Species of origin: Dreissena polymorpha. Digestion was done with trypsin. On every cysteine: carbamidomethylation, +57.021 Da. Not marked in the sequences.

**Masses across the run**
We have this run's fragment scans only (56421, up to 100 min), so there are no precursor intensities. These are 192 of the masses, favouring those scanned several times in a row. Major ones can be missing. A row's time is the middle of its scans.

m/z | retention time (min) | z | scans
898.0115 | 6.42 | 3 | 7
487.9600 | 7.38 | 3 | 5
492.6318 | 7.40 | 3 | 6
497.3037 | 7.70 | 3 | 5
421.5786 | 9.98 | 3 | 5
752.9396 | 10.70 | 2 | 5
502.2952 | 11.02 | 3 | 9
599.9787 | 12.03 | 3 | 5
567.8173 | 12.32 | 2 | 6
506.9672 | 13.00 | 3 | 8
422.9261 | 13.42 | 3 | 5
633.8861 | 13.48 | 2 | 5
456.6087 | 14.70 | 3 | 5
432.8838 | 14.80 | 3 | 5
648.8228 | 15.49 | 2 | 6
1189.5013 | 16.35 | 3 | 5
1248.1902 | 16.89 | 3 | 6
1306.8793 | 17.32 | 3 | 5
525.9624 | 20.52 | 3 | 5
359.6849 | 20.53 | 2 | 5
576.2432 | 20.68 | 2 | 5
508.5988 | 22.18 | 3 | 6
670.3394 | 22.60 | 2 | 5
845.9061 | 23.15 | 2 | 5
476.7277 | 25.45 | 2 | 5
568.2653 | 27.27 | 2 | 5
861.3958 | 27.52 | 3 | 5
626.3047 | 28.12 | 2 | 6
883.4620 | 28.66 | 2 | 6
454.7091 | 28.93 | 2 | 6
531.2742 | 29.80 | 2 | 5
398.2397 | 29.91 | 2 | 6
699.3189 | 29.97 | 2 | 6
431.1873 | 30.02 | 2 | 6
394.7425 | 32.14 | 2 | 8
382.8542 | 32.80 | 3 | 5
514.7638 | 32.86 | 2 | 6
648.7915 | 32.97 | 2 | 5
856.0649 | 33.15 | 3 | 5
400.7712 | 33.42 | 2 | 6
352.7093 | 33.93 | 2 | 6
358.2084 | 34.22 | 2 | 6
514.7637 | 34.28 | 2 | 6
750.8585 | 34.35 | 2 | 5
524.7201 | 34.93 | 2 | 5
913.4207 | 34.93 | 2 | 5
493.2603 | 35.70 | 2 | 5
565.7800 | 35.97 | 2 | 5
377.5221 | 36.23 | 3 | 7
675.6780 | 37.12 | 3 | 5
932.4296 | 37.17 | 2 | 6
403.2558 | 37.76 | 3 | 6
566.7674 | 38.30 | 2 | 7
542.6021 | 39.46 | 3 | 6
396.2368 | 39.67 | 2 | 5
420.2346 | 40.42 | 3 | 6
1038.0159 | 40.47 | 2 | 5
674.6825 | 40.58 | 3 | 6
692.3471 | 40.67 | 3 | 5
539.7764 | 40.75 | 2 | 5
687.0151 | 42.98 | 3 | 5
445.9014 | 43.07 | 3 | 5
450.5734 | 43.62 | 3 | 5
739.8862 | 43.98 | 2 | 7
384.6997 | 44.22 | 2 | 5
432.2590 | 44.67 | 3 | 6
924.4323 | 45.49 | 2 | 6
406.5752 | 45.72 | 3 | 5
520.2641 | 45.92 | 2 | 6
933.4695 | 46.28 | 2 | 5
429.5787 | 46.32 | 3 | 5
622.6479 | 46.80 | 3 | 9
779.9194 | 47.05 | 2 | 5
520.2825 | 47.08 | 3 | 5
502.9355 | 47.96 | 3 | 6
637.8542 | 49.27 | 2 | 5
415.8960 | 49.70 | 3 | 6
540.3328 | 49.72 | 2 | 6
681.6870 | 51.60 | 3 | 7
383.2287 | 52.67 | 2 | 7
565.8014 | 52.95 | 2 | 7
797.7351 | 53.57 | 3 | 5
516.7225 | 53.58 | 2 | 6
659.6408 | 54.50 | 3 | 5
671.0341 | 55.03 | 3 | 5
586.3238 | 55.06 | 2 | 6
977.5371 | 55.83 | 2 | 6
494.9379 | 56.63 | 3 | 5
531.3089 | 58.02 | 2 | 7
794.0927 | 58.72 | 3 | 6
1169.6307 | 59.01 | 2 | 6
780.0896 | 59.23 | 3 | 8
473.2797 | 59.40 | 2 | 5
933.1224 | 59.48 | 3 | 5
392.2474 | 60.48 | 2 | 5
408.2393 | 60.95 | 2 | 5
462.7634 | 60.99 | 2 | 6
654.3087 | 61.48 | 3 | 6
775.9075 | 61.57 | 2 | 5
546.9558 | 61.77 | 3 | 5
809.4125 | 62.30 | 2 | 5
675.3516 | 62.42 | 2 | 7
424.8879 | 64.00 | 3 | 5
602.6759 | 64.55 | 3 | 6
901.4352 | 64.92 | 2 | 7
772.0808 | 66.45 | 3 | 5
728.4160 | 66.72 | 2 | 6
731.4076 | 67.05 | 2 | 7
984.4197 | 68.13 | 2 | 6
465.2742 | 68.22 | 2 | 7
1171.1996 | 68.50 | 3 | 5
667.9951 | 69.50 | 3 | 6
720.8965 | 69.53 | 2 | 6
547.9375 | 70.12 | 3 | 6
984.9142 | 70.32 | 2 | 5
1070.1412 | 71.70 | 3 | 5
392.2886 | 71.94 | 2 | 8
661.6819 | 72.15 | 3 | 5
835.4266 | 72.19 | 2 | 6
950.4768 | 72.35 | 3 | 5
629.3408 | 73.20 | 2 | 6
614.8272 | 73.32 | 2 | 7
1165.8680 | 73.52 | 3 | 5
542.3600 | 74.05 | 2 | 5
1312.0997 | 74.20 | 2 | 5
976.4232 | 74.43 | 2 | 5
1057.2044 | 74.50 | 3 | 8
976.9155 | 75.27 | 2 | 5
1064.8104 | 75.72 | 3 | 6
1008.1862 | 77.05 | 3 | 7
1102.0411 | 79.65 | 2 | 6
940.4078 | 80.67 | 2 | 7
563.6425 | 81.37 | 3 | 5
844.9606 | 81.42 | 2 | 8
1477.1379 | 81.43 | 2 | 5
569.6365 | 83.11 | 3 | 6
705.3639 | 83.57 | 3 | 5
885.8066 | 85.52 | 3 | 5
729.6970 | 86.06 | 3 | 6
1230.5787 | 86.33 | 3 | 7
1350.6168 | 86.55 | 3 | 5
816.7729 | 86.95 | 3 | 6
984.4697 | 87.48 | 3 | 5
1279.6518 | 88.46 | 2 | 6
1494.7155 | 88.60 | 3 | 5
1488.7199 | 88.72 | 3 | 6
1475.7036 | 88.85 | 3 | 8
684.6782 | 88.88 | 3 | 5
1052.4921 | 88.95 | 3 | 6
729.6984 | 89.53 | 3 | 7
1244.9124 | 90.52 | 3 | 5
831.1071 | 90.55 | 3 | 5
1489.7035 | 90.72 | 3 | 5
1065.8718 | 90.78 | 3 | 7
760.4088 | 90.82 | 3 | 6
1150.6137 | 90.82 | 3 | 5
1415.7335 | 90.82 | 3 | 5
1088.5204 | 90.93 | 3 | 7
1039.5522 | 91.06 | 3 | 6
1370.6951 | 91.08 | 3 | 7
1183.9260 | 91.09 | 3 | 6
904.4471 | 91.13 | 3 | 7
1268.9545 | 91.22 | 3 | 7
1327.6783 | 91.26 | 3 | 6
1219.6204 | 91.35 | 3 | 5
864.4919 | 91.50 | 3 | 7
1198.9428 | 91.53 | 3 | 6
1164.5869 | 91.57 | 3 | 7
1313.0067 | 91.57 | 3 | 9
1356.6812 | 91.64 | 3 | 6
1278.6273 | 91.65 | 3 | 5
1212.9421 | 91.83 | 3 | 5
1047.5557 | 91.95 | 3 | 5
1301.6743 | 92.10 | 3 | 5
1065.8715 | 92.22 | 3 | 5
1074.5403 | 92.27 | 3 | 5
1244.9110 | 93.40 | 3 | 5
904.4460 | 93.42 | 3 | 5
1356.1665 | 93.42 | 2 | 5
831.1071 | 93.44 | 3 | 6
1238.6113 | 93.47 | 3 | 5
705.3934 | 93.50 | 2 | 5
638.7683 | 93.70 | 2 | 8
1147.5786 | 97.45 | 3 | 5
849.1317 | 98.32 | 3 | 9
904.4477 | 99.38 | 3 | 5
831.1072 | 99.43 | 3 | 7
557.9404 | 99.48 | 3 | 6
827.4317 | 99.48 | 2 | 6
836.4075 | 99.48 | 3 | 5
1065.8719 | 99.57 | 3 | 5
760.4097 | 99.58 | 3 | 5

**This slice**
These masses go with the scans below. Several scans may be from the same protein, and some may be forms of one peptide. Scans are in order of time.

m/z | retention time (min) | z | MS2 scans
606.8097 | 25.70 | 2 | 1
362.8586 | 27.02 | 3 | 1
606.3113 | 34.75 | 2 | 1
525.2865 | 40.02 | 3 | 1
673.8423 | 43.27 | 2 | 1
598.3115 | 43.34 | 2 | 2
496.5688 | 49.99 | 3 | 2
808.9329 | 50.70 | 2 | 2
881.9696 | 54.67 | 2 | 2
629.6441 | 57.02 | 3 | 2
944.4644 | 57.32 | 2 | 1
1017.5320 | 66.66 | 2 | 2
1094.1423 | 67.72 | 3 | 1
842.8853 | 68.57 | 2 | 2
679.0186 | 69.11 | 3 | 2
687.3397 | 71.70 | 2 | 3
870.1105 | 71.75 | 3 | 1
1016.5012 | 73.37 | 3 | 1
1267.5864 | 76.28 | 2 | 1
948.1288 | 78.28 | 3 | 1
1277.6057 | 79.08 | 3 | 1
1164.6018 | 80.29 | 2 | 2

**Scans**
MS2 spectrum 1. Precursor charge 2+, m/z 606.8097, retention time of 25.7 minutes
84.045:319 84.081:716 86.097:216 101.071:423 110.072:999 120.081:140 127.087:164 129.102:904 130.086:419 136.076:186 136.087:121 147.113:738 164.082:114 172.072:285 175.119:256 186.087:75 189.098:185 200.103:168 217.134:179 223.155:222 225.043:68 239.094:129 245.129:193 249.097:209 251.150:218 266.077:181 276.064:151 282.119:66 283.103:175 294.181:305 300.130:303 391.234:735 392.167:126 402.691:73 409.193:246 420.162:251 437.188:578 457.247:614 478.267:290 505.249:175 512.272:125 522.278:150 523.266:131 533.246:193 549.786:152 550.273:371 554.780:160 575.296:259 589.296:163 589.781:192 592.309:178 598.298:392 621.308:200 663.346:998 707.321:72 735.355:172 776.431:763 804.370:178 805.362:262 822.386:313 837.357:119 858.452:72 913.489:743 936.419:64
Best match: NGQHIANSPFK
Probability correct: 99%
Assignments: 84.045 immonium Q-17, 84.081 immonium K-17, 86.097 immonium L/I, 101.071 immonium Q, 110.072 immonium H, 120.081 immonium F, 129.102 y1-18, 130.086 y1-17, 147.113 y1, 172.072 b2, 186.087 int GQ, 217.134 int PF-28, 223.155 int HI-28, 245.129 int PF, 251.150 int HI, 282.119 b3-18, 283.103 b3-17, 294.181 y2, 300.130 b3, 391.234 y3, 402.691 b8-18^2+, 409.193 a4, 420.162 b4-17, 437.188 b4, 457.247 y8^2+, 478.267 y4, 512.272 y9-18^2+, 522.278 a5, 533.246 b5-17, 549.786 y10^2+, 550.273 b5, 592.309 y5, 598.298 parent-17^2+, 621.308 b6, 663.346 y6, 735.355 b7, 776.431 y7, 804.370 b8-18, 805.362 b8-17, 822.386 b8, 913.489 y8

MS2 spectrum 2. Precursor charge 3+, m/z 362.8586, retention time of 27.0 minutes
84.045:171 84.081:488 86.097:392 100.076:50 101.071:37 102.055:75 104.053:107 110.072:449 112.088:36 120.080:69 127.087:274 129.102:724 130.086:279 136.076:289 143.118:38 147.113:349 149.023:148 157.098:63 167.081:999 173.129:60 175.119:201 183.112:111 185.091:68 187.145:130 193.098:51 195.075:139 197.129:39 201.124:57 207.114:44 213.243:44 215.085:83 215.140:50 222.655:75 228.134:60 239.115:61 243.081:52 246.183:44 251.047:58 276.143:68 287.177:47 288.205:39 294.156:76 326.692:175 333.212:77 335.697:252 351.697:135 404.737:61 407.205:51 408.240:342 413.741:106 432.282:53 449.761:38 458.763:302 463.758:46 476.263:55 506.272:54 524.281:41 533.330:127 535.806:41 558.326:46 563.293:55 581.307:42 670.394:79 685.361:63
Best match: EMGVHTVSVK
Probability correct: 99%
Assignments: 84.045 immonium E-18, 84.081 immonium K-17, 102.055 a1, 104.053 immonium M, 110.072 immonium H, 129.102 y1-18, 130.086 y1-17, 147.113 y1, 243.081 b2-18, 246.183 y2, 294.156 int GVH, 326.692 y6-18^2+, 333.212 y3, 335.697 y6^2+, 404.737 y8-18^2+, 413.741 y8^2+, 432.282 y4, 533.330 y5, 670.394 y6

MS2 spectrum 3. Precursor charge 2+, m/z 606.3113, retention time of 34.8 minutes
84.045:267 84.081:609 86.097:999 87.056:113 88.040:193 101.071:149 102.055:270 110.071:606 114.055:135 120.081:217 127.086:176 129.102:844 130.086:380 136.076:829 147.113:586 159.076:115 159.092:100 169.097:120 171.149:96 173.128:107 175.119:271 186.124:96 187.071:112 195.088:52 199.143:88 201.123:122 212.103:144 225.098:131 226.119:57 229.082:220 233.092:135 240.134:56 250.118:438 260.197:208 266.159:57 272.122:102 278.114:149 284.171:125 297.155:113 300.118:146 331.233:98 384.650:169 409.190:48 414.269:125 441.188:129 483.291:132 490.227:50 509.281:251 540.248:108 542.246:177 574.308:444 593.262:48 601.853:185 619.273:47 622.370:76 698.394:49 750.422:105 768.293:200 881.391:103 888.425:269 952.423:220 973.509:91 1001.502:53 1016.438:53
Best match: ERGDYM(ox)LAIK
Probability correct: 85%
Assignments: 84.045 immonium E-18, 84.081 immonium K-17, 86.097 immonium L/I, 88.040 immonium D, 102.055 a1, 129.102 y1-18, 130.086 y1-17, 136.076 immonium Y, 147.113 y1, 260.197 y2, 331.233 y3, 384.650 b6^2+, 441.188 b7^2+, 574.308 parent-64^2+, 768.293 b6, 881.391 b7, 888.425 b8-64, 952.423 b8, 1001.502 b9-64

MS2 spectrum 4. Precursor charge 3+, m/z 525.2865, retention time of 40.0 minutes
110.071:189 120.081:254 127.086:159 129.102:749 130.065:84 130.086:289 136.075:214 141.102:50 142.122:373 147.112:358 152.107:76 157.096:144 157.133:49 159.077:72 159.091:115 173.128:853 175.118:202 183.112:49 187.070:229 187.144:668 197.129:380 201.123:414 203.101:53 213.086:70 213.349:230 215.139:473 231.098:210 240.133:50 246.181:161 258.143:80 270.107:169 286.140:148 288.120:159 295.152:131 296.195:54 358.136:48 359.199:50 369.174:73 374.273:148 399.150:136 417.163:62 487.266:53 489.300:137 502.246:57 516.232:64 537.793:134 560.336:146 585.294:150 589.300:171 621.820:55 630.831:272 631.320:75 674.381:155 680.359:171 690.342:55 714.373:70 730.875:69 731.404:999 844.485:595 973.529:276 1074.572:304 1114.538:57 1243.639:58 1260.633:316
Best match: ITVGETELGNADKVK
Probability correct: 99%
Assignments: 129.102 y1-18, 130.086 y1-17, 147.112 y1, 157.096 int VG, 159.077 int GE-28, 173.128 int TV-28, 183.112 int TV-18, 187.070 int GE, 187.144 a2, 197.129 b2-18, 201.123 int TV, 203.101 int ET-28, 213.086 int ET-18, 215.139 b2, 231.098 int ET, 240.133 int TVG-18, 246.181 y2, 258.143 int TVG, 270.107 int GET-18, 286.140 int VGE, 288.120 int GET, 296.195 b3-18, 358.136 int GNAD, 374.273 y3, 417.163 int GETE, 487.266 y9^2+, 489.300 y4, 537.793 y10^2+, 560.336 y5, 621.820 y12-18^2+, 630.831 y12^2+, 674.381 y6, 680.359 y13^2+, 714.373 b14^2+, 730.875 y14^2+, 731.404 y7, 844.485 y8, 973.529 y9, 1074.572 y10, 1260.633 y12

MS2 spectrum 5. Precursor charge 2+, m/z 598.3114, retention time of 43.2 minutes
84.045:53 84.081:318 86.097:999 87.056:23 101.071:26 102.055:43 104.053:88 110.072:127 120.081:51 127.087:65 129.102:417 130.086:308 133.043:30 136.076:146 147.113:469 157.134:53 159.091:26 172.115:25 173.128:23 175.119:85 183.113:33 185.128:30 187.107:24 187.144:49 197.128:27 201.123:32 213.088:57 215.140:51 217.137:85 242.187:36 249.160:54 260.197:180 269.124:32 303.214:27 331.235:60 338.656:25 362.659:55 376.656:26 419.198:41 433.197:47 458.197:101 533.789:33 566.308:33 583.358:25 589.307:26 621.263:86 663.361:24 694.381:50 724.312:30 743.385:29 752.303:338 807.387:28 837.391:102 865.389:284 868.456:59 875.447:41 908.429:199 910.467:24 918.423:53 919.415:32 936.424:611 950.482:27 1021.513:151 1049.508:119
Against scan 3, the neutral mass is about 16.00 Da lighter. The peaks in common include that scan's y1, y2 and y3. Shifted by that mass, divided by the ion's charge: that scan's b6 to 752.303, b6^2+ to 376.656, b7 to 865.389, b7^2+ to 433.197, b8 to 936.424.
Best match: ERGDYMLAIK
Probability correct: 99%
Assignments: 84.045 immonium E-18, 84.081 immonium K-17, 86.097 immonium L/I, 102.055 a1, 104.053 immonium M, 129.102 y1-18, 130.086 y1-17, 136.076 immonium Y, 147.113 y1, 157.134 int LA-28, 185.128 int LA, 242.187 y2-18, 260.197 y2, 269.124 b2-17, 331.235 y3, 376.656 b6^2+, 433.197 b7^2+, 458.197 b4, 533.789 y9^2+, 589.307 parent-18^2+, 621.263 b5, 724.312 a6, 752.303 b6, 837.391 a7, 865.389 b7, 908.429 a8, 910.467 y8, 918.423 b8-18, 936.424 b8, 1021.513 a9, 1049.508 b9

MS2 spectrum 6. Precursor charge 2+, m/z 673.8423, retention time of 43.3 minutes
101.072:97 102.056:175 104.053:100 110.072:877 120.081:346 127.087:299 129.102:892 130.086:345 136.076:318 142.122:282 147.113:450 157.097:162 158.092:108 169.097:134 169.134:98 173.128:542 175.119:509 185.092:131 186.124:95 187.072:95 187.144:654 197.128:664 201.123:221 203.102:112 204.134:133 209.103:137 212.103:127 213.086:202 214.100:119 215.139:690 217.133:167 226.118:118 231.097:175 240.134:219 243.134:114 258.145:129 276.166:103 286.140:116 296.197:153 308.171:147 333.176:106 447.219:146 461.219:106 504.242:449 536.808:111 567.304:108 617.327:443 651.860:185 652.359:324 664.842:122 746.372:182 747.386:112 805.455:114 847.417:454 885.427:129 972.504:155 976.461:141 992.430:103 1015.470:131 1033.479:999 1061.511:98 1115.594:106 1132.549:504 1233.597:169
Against scan 4, this peptide measures about 227.17 Da lighter. Recurring here: scan 4's b2 and y1. Moved by the same mass: that scan's y5 to 333.176 (y3 here), y6 to 447.219 (y4 here), y7 to 504.242 (y5 here), y8 to 617.327 (y6 here), y9 to 746.372 (y7 here).
Best match: ITVGETELGNADK
Probability correct: 99%
Assignments: 102.056 immonium E, 129.102 y1-18, 130.086 y1-17, 147.113 y1, 157.097 int VG, 173.128 int TV-28, 187.072 int GE, 187.144 a2, 197.128 b2-18, 201.123 int TV, 203.102 int ET-28, 213.086 int ET-18, 215.139 b2, 231.097 int ET, 240.134 int TVG-18, 243.134 int EL, 258.145 int TVG, 286.140 int VGE, 296.197 b3-18, 333.176 y3, 447.219 y4, 504.242 y5, 617.327 y6, 664.842 parent-18^2+, 746.372 y7, 847.417 y8, 976.461 y9, 1015.470 y10-18, 1033.479 y10, 1132.549 y11, 1233.597 y12

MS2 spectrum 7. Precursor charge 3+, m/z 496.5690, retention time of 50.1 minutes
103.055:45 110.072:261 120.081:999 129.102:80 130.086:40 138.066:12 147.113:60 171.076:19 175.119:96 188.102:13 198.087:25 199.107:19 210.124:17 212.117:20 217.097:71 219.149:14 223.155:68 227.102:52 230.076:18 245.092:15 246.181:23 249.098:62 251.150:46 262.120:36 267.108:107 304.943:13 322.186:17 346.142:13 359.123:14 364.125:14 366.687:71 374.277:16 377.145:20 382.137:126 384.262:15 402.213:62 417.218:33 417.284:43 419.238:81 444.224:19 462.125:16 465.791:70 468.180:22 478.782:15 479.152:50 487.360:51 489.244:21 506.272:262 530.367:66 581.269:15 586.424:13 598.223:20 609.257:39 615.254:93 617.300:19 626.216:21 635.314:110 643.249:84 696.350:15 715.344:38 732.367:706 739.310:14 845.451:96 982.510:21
Best match: FNDEHIPESPFR
Probability correct: 99%
Assignments: 110.072 immonium H, 120.081 immonium F, 175.119 y1, 199.107 int PE-28, 210.124 y3^2+, 223.155 int HI-28, 227.102 int PE, 230.076 int ND, 245.092 b2-17, 249.098 int EH-18, 251.150 int HI, 262.120 b2, 267.108 int EH, 322.186 y2, 364.125 int DEH-18, 366.687 y6^2+, 377.145 b3, 382.137 int DEH, 402.213 y3-17, 419.238 y3, 489.244 y4-17, 506.272 y4, 615.254 a5, 617.300 y5-18, 626.216 b5-17, 635.314 y5, 643.249 b5, 715.344 y6-17, 732.367 y6, 739.310 b6-17, 845.451 y7, 982.510 y8

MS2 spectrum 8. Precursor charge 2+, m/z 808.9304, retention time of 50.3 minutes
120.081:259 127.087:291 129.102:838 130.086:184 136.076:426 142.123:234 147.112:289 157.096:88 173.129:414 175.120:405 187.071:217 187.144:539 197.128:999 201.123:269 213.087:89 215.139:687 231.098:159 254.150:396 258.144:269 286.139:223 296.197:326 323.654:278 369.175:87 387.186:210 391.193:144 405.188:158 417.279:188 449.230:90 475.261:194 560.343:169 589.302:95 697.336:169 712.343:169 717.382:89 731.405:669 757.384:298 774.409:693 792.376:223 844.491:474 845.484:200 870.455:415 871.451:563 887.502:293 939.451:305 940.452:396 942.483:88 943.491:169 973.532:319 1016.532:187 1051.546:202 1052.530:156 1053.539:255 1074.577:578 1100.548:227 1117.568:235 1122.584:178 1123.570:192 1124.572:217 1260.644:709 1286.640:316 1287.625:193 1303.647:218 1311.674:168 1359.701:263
Compared with scan 4, the neutral mass is about 43.01 Da heavier. The peaks in common include scan 4's b2 and y1. Shifted by that mass: that scan's y3 to 417.279, y6 to 717.382, y7 to 774.409, y8 to 887.502, y9 to 1016.532.
Best match: ITVGETELGNADK(carb)VK
Probability correct: 90%
Assignments: 129.102 y1-18, 130.086 y1-17, 147.112 y1, 187.144 a2, 197.128 b2-18, 215.139 b2, 258.144 int TVG, 286.139 int VGE, 296.197 b3-18, 387.186 int TVGE, 417.279 y3, 712.343 b7-18, 717.382 y6, 757.384 y7-17, 774.409 y7, 870.455 y8-17, 887.502 y8, 1016.532 y9, 1100.548 y10-17, 1117.568 y10, 1303.647 y12

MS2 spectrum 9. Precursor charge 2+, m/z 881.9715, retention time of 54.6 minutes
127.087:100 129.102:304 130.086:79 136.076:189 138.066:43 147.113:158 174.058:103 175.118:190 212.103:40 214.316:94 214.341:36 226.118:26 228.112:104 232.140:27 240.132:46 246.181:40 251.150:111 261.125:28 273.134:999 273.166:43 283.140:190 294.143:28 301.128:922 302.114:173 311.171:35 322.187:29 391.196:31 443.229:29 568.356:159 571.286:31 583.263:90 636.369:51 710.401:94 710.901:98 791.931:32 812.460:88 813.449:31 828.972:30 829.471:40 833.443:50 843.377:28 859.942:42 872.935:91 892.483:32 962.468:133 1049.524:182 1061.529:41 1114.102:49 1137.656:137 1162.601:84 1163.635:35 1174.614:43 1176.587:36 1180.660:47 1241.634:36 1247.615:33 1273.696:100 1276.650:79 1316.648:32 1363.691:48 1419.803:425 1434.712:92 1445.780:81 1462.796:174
Best match: HYPGQPYK(carb)INYLVK
Probability correct: 90%
Assignments: 129.102 y1-18, 130.086 y1-17, 136.076 immonium Y, 147.113 y1, 226.118 int QP, 246.181 y2, 261.125 int YP, 273.134 a2, 283.140 int PGQ, 301.128 b2, 391.196 int INY, 583.263 b5, 636.369 y5, 843.377 b7, 1163.635 y9-17, 1180.660 y9, 1445.780 y12-17, 1462.796 y12

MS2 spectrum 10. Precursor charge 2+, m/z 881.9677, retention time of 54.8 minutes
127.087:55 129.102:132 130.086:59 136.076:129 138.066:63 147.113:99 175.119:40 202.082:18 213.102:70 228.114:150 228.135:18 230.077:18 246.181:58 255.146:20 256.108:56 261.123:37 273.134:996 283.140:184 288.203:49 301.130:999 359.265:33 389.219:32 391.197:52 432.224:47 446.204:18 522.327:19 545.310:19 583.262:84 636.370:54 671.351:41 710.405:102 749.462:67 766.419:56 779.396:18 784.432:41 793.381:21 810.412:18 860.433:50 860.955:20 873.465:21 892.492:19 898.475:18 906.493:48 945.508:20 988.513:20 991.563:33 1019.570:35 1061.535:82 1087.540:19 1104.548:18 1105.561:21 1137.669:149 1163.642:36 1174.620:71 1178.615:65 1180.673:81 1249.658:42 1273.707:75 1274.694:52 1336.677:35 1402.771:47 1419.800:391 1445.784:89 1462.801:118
The same precursor as scan 9 and at about the same time. Shared peaks include that scan's b2, b5, y1, y2, y5, y9 and y12.
Best match: HYPGQPYK(carb)INYLVK
Probability correct: 90%
Assignments: 129.102 y1-18, 130.086 y1-17, 136.076 immonium Y, 147.113 y1, 228.135 int IN, 246.181 y2, 261.123 int YP, 273.134 a2, 283.140 int PGQ, 301.130 b2, 359.265 y3, 391.197 int INY, 432.224 int PYK(carb), 446.204 int YPGQ, 522.327 y4, 545.310 int PYK(carb)I, 583.262 b5, 636.370 y5, 749.462 y6, 1163.642 y9-17, 1180.673 y9, 1445.784 y12-17, 1462.801 y12

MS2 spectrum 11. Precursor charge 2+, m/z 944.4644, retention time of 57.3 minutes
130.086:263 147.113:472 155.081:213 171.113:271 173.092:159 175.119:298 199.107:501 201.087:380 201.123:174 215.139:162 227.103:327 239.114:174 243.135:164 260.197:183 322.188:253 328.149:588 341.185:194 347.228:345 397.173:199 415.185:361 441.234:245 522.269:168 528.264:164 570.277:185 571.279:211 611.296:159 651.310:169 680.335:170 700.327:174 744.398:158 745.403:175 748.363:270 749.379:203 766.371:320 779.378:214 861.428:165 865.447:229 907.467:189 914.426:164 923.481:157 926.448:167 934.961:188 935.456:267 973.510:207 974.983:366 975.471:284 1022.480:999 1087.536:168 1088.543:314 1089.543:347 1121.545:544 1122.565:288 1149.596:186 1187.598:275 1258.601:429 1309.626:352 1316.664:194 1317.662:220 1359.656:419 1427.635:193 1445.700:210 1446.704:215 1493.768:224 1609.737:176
Best match: EAVDITHVGSECELSLK at M+1
Probability correct: 99%
Assignments: 130.086 y1-17, 147.113 y1, 171.113 int AV, 173.092 a2, 201.087 b2, 201.123 int LS, 215.139 int IT, 239.114 int TH, 243.135 int EL, 260.197 y2, 347.228 y3, 397.173 b4-18, 415.185 b4, 528.264 b5, 611.296 b6-18, 680.335 y12^2+, 748.363 b7-18, 749.379 y6, 766.371 b7, 865.447 b8, 934.961 parent-18^2+, 935.456 parent-17^2+, 1022.480 y9, 1121.545 y10, 1258.601 y11, 1359.656 y12, 1427.635 b13, 1609.737 b15-18

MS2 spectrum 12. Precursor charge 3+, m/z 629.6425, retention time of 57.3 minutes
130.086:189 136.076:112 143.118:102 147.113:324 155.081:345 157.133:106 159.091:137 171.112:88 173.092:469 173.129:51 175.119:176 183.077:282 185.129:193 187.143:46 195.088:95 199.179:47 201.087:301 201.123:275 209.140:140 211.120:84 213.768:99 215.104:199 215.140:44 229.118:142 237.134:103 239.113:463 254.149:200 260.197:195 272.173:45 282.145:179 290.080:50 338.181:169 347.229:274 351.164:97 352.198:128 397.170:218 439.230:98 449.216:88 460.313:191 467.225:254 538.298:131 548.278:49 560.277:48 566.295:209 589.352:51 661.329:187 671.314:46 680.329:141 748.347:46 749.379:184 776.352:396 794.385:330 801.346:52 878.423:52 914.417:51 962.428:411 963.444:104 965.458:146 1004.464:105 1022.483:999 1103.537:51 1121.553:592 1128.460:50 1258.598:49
Best match: EAVDITHVGSECELSLK
Probability correct: 99%
Assignments: 130.086 y1-17, 143.118 int AV-28, 147.113 y1, 171.112 int AV, 173.092 a2, 173.129 int LS-28, 183.077 b2-18, 187.143 int IT-28, 201.087 b2, 201.123 int LS, 209.140 int HV-28, 211.120 int TH-28, 215.104 int VD, 215.140 int IT, 229.118 int DI, 237.134 int HV, 239.113 int TH, 260.197 y2, 282.145 b3-18, 290.080 int EC, 338.181 int THV, 347.229 y3, 352.198 int ITH, 397.170 b4-18, 460.313 y4, 467.225 int DITH, 589.352 y5, 671.314 y12-18^2+, 680.329 y12^2+, 749.379 y6, 794.385 y14^2+, 878.423 y7, 965.458 y8, 1004.464 y9-18, 1022.483 y9, 1103.537 y10-18, 1121.553 y10, 1258.598 y11

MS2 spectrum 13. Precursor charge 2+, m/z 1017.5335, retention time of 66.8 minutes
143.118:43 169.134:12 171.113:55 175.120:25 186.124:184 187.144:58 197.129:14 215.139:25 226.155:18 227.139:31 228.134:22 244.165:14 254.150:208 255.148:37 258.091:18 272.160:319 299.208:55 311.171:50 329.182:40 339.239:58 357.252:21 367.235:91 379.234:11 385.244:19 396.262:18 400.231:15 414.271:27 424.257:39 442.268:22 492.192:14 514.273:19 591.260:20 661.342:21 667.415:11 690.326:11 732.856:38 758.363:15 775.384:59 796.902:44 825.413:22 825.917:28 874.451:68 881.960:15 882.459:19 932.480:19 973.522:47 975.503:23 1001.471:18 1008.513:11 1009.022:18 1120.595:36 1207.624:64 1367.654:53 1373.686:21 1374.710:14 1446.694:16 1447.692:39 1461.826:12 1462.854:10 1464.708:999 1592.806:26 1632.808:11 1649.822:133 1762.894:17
Best match: GLTIGKPCSFVVNFNGAPR
Probability correct: 99%
Assignments: 143.118 a2, 171.113 b2, 175.120 y1, 186.124 int GK, 187.144 int LT-28, 197.129 int LT-18, 215.139 int LT, 226.155 int KP, 244.165 a3, 254.150 b3-18, 255.148 y2-17, 258.091 int PC, 272.160 b3, 299.208 int IGK, 357.252 a4, 367.235 b4-18, 385.244 b4, 396.262 int IGKP, 400.231 y4, 414.271 a5, 424.257 b5-18, 442.268 b5, 492.192 int PCSF, 514.273 y5, 591.260 int PCSFV, 661.342 y6, 667.415 b7, 690.326 int PCSFVV, 732.856 y13^2+, 758.363 y7-17, 775.384 y7, 796.902 y14^2+, 825.413 y15^2+, 825.917 y15^2+ isotope, 874.451 y8, 881.960 b17^2+, 882.459 b17^2+ isotope, 932.480 y17^2+, 973.522 y9, 1009.022 parent-17^2+, 1120.595 y10, 1207.624 y11, 1367.654 y12, 1446.694 y13-18, 1447.692 y13-17, 1464.708 y13, 1592.806 y14, 1632.808 y15-17, 1649.822 y15, 1762.894 b17

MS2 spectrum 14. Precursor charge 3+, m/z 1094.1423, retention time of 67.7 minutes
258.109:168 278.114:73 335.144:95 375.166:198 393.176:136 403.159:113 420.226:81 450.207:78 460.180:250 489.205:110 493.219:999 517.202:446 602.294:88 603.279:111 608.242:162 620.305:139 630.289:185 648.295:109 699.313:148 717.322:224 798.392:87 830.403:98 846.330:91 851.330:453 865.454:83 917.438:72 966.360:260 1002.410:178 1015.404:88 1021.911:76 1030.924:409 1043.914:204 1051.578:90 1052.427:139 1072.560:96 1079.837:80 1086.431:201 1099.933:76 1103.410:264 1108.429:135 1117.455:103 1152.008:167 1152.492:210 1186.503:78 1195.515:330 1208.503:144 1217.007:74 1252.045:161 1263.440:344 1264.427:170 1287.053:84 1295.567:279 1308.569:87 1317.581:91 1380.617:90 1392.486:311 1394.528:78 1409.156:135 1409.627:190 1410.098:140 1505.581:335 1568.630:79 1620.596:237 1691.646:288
Best match: unidentified

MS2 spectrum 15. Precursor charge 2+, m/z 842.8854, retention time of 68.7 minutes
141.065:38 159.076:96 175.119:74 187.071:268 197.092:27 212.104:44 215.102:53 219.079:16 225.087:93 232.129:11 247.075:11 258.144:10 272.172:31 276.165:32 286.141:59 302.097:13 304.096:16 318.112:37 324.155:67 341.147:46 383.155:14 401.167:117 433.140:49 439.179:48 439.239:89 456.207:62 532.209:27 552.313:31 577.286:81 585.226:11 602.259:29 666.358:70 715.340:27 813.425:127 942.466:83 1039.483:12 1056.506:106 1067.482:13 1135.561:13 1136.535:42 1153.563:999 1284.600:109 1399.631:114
Best match: GEVDMPNEFNIYTR
Probability correct: 99%
Assignments: 159.076 a2, 175.119 y1, 187.071 b2, 212.104 int PN, 215.102 int VD, 219.079 int DM-28, 247.075 int DM, 258.144 a3, 276.165 y2, 286.141 b3, 341.147 int PNE, 383.155 b4-18, 401.167 b4, 532.209 b5, 552.313 y4, 577.286 y9^2+, 602.259 int PNEFN, 666.358 y5, 715.340 int PNEFNI, 813.425 y6, 942.466 y7, 1039.483 y8-17, 1056.506 y8, 1135.561 y9-18, 1136.535 y9-17, 1153.563 y9, 1284.600 y10, 1399.631 y11

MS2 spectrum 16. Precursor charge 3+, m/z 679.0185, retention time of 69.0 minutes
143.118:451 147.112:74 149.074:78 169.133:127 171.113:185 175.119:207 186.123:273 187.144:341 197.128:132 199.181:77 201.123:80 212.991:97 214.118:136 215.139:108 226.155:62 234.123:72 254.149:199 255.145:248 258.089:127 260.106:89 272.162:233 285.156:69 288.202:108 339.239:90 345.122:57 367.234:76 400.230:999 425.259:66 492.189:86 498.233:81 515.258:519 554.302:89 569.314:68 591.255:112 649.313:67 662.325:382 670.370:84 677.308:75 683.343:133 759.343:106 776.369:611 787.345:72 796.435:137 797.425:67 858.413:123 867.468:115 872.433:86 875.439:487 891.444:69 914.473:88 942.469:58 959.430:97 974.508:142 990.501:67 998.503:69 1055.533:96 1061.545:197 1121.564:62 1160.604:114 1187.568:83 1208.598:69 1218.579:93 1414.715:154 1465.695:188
Compared with scan 13, the neutral mass is about 0.98 Da heavier. The peaks in common include scan 13's b2, b3, y1 and y4. Shifted by that mass: that scan's y5 to 515.258, y6 to 662.325, y7 to 776.369, y8 to 875.439, y9 to 974.508.
Best match: GLTIGKPCSFVVNFN(deam)GAPR
Probability correct: 99%
Assignments: 143.118 a2, 171.113 b2, 175.119 y1, 186.123 int GK, 187.144 int LT-28, 197.128 int LT-18, 214.118 int VN, 215.139 int LT, 226.155 int KP, 254.149 b3-18, 255.145 y2-17, 258.089 int PC, 272.162 b3, 345.122 int PCS, 367.234 b4-18, 400.230 y4, 492.189 int PCSF, 498.233 y5-17, 515.258 y5, 662.325 y6, 759.343 y7-17, 776.369 y7, 858.413 y8-17, 875.439 y8, 914.473 b9, 974.508 y9, 1061.545 b10, 1121.564 y10, 1160.604 b11, 1208.598 y11, 1465.695 y13

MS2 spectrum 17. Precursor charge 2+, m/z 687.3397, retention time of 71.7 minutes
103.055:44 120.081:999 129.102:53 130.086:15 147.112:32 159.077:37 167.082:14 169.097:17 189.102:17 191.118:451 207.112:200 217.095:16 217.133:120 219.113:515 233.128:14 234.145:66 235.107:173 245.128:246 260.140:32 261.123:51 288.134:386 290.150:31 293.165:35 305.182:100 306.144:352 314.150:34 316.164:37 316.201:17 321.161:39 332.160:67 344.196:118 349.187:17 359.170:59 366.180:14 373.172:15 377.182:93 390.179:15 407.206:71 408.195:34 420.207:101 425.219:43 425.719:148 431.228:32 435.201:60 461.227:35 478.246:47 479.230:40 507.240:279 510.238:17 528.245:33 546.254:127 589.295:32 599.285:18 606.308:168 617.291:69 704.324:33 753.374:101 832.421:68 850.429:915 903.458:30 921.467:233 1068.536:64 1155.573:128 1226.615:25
Best match: FASFAPFVSDASK
Probability correct: 99%
Assignments: 120.081 immonium F, 129.102 y1-18, 130.086 y1-17, 147.112 y1, 159.077 int AS, 169.097 int AP, 191.118 a2, 207.112 int SF-28, 217.095 int SF-18, 217.133 int PF-28, 219.113 b2, 234.145 y2, 235.107 int SF, 245.128 int PF, 288.134 b3-18, 305.182 y3, 306.144 b3, 316.164 int FAP, 344.196 int PFV, 373.172 int VSDA, 377.182 int ASFA, 420.207 y4, 425.719 y8^2+, 431.228 int PFVS, 435.201 b4-18, 507.240 y5, 546.254 int PFVSD, 606.308 y6, 617.291 int PFVSDA, 753.374 y7, 832.421 y8-18, 850.429 y8, 903.458 y9-18, 921.467 y9, 1068.536 y10, 1155.573 y11

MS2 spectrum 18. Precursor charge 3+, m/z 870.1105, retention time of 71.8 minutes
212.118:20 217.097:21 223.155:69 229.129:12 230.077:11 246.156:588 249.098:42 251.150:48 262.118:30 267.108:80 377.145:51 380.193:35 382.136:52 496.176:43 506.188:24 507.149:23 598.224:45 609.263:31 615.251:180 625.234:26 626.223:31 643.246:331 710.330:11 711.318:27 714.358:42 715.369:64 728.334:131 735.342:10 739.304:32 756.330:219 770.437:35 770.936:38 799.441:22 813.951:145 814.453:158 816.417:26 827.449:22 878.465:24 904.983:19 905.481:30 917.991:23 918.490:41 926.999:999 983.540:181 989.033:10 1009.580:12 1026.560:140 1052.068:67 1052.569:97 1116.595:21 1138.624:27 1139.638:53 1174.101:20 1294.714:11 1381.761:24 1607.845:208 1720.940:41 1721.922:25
Relative to scan 7, the neutral mass is about 1120.62 Da heavier. Recurring here: scan 7's b2, b3 and b5. Shifted by that mass, divided by the ion's charge: scan 7's y3^2+ to 770.437 (y14^2+ here), y6^2+ to 926.999 (y17^2+ here).
Best match: FNDEHIPESPFRIPITPSIGDAR
Probability correct: 99%
Assignments: 223.155 int HI-28, 229.129 y2-17, 230.077 int ND, 246.156 y2, 249.098 int EH-18, 251.150 int HI, 262.118 b2, 267.108 int EH, 377.145 b3, 380.193 int EHI, 382.136 int DEH, 496.176 int NDEH, 506.188 b4, 615.251 a5, 625.234 b5-18, 626.223 b5-17, 643.246 b5, 714.358 int PESPFR, 715.369 y7, 728.334 a6, 735.342 b12^2+, 739.304 b6-17, 756.330 b6, 770.437 y14^2+, 770.936 y14^2+ isotope, 813.951 y15^2+, 814.453 y15^2+ isotope, 816.417 y8, 878.465 y16^2+, 917.991 y17-18^2+, 918.490 y17-17^2+, 926.999 y17^2+, 983.540 y18^2+, 1026.560 y10, 1052.068 y19^2+, 1052.569 y19^2+ isotope, 1116.595 y20^2+, 1139.638 y11, 1174.101 y21^2+

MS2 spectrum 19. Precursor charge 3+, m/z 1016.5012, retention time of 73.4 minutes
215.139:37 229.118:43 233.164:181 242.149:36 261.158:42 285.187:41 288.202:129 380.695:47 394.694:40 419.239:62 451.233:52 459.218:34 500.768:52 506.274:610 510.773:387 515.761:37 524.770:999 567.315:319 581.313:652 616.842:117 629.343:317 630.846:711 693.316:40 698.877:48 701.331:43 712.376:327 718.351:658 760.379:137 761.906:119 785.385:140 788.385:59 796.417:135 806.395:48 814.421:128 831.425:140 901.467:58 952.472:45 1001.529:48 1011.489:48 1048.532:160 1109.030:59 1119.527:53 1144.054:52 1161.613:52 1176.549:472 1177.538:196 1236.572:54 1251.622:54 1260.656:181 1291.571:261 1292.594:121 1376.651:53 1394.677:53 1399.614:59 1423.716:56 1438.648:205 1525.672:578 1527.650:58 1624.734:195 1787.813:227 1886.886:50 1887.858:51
Best match: FIPRENGPHLVYVSFDGCQIPDSPFR
Probability correct: 99%
Assignments: 233.164 a2, 242.149 int QI, 261.158 b2, 419.239 y3, 506.274 y4, 515.761 b9-18^2+, 524.770 b9^2+, 581.313 b10^2+, 630.846 b11^2+, 701.331 y6-17, 712.376 b12^2+, 718.351 y6, 761.906 b13^2+, 796.417 b7-18, 814.421 b7, 831.425 y7, 1048.532 b9, 1109.030 b19^2+, 1119.527 y9, 1161.613 b10, 1176.549 y10, 1291.571 y11, 1438.648 y12, 1525.672 y13, 1624.734 y14, 1787.813 y15, 1886.886 y16

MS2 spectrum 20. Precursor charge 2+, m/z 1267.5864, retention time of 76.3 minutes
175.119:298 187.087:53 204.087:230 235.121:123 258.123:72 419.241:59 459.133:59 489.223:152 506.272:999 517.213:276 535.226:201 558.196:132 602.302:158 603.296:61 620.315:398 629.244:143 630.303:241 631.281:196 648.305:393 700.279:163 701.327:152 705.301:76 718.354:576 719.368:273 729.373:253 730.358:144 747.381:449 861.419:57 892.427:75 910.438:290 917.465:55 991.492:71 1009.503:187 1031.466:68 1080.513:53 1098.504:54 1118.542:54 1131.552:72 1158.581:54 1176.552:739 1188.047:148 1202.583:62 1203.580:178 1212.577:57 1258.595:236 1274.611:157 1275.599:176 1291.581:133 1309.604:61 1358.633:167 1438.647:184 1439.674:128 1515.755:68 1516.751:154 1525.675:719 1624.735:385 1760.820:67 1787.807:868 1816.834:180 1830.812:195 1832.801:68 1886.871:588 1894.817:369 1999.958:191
Relative to scan 19, this peptide measures about 513.32 Da lighter. Shared peaks include scan 19's y6, y10, y11, y12, y13, y14, y15 and y16. Shifted by that mass: scan 19's b10 to 648.305 (b6 here).
Best match: ENGPHLVYVSFDGCQIPDSPFR
Probability correct: 99%
Assignments: 175.119 y1, 235.121 int PH, 419.241 y3, 506.272 y4, 517.213 b5-18, 535.226 b5, 603.296 y5-18, 620.315 a6, 630.303 b6-18, 631.281 b6-17, 648.305 b6, 701.327 y6-17, 718.354 y6, 729.373 b7-18, 730.358 b7-17, 747.381 b7, 892.427 b8-18, 910.438 b8, 991.492 b9-18, 1009.503 b9, 1098.504 b20-17^2+, 1176.552 y10, 1258.595 parent-18^2+, 1291.581 y11, 1358.633 b12, 1438.647 y12, 1525.675 y13, 1624.735 y14, 1787.807 y15, 1816.834 b16, 1886.871 y16, 1999.958 y17

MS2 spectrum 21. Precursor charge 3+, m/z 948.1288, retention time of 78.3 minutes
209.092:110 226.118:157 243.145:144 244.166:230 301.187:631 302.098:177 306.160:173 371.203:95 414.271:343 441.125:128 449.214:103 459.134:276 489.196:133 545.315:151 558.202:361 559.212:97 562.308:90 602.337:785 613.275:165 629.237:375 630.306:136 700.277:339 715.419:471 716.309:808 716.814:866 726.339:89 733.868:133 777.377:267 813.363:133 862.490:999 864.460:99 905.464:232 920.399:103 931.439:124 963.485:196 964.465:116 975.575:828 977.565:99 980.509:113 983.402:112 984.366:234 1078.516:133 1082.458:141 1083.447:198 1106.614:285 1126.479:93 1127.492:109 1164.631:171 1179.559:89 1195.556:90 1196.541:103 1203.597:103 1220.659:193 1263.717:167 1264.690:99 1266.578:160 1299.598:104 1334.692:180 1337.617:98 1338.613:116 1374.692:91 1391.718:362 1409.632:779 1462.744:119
Best match: NKQCVFSVDTSNAGNNMLFIGMIGPK
Probability correct: 99%
Assignments: 226.118 b2-17, 243.145 b2, 244.166 y2, 301.187 y3, 371.203 b3, 414.271 y4, 545.315 y5, 602.337 y6, 613.275 b5-17, 630.306 b5, 715.419 y7, 726.339 b13^2+, 777.377 b6, 862.490 y8, 931.439 y18-18^2+, 963.485 b8, 975.575 y9, 1078.516 b9, 1106.614 y10, 1179.559 b10, 1220.659 y11, 1266.578 b11, 1334.692 y12, 1374.692 y13-17, 1391.718 y13, 1462.744 y14

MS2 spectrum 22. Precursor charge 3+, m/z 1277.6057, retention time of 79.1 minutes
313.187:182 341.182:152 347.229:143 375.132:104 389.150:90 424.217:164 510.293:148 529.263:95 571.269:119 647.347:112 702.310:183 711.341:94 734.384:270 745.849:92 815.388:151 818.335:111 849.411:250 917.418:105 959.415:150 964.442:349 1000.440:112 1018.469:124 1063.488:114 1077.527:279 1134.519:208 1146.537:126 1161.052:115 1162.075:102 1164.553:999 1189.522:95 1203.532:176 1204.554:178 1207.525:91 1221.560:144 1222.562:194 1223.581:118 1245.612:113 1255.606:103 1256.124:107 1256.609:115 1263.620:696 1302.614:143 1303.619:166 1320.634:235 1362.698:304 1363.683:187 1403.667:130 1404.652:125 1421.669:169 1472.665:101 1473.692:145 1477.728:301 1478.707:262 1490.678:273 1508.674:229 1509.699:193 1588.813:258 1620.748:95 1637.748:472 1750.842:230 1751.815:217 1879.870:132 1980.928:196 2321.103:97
Best match: IPGTSPFDM(ox)TASVTSPSGVTELCDVVSLDDSHYSIK at M+2
Probability correct: 95%
Assignments: 341.182 int PSGV, 347.229 y3, 375.132 int CDV, 389.150 int LCD, 510.293 y4, 571.269 int PSGVTE, 647.347 y5, 734.384 y6, 815.388 b8, 849.411 y7, 964.442 y8, 1063.488 b10, 1077.527 y9, 1134.519 b11, 1146.537 y10-18, 1161.052 y21^2+, 1164.553 y10, 1203.532 b12-18, 1204.554 y22^2+, 1221.560 b12, 1222.562 b12 isotope, 1245.612 y11-18, 1255.606 parent-64^3+, 1256.609 b13-64, 1263.620 y11, 1302.614 b13-18, 1303.619 b13-18 isotope, 1320.634 b13, 1362.698 y12, 1403.667 b14-18, 1421.669 b14, 1477.728 y13, 1490.678 b15-18, 1508.674 b15, 1620.748 y14-17, 1637.748 y14, 1750.842 y15, 1879.870 y16, 1980.928 y17, 2321.103 y21

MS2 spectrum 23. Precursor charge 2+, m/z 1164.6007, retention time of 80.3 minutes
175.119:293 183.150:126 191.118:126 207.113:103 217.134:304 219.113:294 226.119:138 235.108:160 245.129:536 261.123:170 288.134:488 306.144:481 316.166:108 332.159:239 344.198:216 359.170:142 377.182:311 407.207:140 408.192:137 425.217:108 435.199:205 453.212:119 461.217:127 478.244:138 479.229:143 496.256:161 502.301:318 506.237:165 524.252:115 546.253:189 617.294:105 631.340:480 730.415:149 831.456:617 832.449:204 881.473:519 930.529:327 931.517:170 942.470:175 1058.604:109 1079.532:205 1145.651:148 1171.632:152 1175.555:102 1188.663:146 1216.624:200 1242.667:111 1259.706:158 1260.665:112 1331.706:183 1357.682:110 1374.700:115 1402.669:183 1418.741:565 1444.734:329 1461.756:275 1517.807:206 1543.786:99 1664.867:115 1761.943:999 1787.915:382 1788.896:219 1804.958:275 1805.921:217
Best match: no peptide assigned

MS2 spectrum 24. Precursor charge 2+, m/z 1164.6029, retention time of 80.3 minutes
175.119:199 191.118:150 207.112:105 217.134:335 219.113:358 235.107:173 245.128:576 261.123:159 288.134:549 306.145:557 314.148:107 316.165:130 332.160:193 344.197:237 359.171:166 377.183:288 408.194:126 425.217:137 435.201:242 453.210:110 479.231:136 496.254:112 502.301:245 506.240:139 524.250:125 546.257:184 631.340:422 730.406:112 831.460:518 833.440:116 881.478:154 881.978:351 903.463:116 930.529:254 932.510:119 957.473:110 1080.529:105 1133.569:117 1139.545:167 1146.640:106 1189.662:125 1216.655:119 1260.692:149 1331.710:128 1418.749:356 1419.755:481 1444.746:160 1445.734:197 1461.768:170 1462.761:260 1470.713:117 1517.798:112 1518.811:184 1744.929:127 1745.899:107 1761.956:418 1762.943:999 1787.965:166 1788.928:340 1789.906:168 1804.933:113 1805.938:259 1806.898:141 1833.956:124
Best match: no confident match

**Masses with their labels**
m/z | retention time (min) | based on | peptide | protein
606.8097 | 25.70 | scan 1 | NGQHIANSPFK | Uncharacterized protein (A0A9D4JN80)
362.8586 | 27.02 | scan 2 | EMGVHTVSVK | Uncharacterized protein (A0A9D4JN80)
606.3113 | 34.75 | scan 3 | ERGDYM(ox)LAIK | Uncharacterized protein (A0A9D4JN80)
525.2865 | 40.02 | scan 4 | ITVGETELGNADKVK | Uncharacterized protein (A0A9D4JN80)
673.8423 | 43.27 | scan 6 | ITVGETELGNADK | Uncharacterized protein (A0A9D4JN80)
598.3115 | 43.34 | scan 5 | ERGDYMLAIK | Uncharacterized protein (A0A9D4JN80)
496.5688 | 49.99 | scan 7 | FNDEHIPESPFR | Uncharacterized protein (A0A9D4JN80)
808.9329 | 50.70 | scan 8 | ITVGETELGNADK(carb)VK | Uncharacterized protein (A0A9D4JN80)
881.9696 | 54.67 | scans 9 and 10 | HYPGQPYK(carb)INYLVK | Uncharacterized protein (A0A9D4JN80)
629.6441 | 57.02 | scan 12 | EAVDITHVGSECELSLK | Uncharacterized protein (A0A9D4JN80)
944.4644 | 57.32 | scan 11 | EAVDITHVGSECELSLK at M+1 | Uncharacterized protein (A0A9D4JN80)
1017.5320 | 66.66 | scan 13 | GLTIGKPCSFVVNFNGAPR | Uncharacterized protein (A0A9D4JN80)
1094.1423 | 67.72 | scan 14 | no label | -
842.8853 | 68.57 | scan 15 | GEVDMPNEFNIYTR | Uncharacterized protein (A0A9D4JN80)
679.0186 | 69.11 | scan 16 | GLTIGKPCSFVVNFN(deam)GAPR | Uncharacterized protein (A0A9D4JN80)
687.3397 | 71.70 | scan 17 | FASFAPFVSDASK | Uncharacterized protein (A0A9D4JN80)
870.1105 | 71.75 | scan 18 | FNDEHIPESPFRIPITPSIGDAR | Uncharacterized protein (A0A9D4JN80)
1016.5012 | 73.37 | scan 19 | FIPRENGPHLVYVSFDGCQIPDSPFR | Uncharacterized protein (A0A9D4JN80)
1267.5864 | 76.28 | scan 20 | ENGPHLVYVSFDGCQIPDSPFR | Uncharacterized protein (A0A9D4JN80)
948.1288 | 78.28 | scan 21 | NKQCVFSVDTSNAGNNMLFIGMIGPK | Uncharacterized protein (A0A9D4JN80)
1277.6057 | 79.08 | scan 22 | IPGTSPFDM(ox)TASVTSPSGVTELCDVVSLDDSHYSIK at M+2 | Uncharacterized protein (A0A9D4JN80)
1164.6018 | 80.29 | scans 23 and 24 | no label | -

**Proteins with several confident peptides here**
- Scans 1, 2, 3, 4, 5, 6, 7, 8, 9, 10, 11, 12, 13, 15, 16, 17, 18, 19, 20, 21 and 22: 16 peptides of Uncharacterized protein (DPMN_118122, A0A9D4JN80). These scans cover residues 3219-3244, 3344-3396, 3401-3410, 3446-3459, 3506-3528, 3539-3557, 3588-3613, 3738-3750, 3764-3789 and 3799-3822 of its 3838 residues.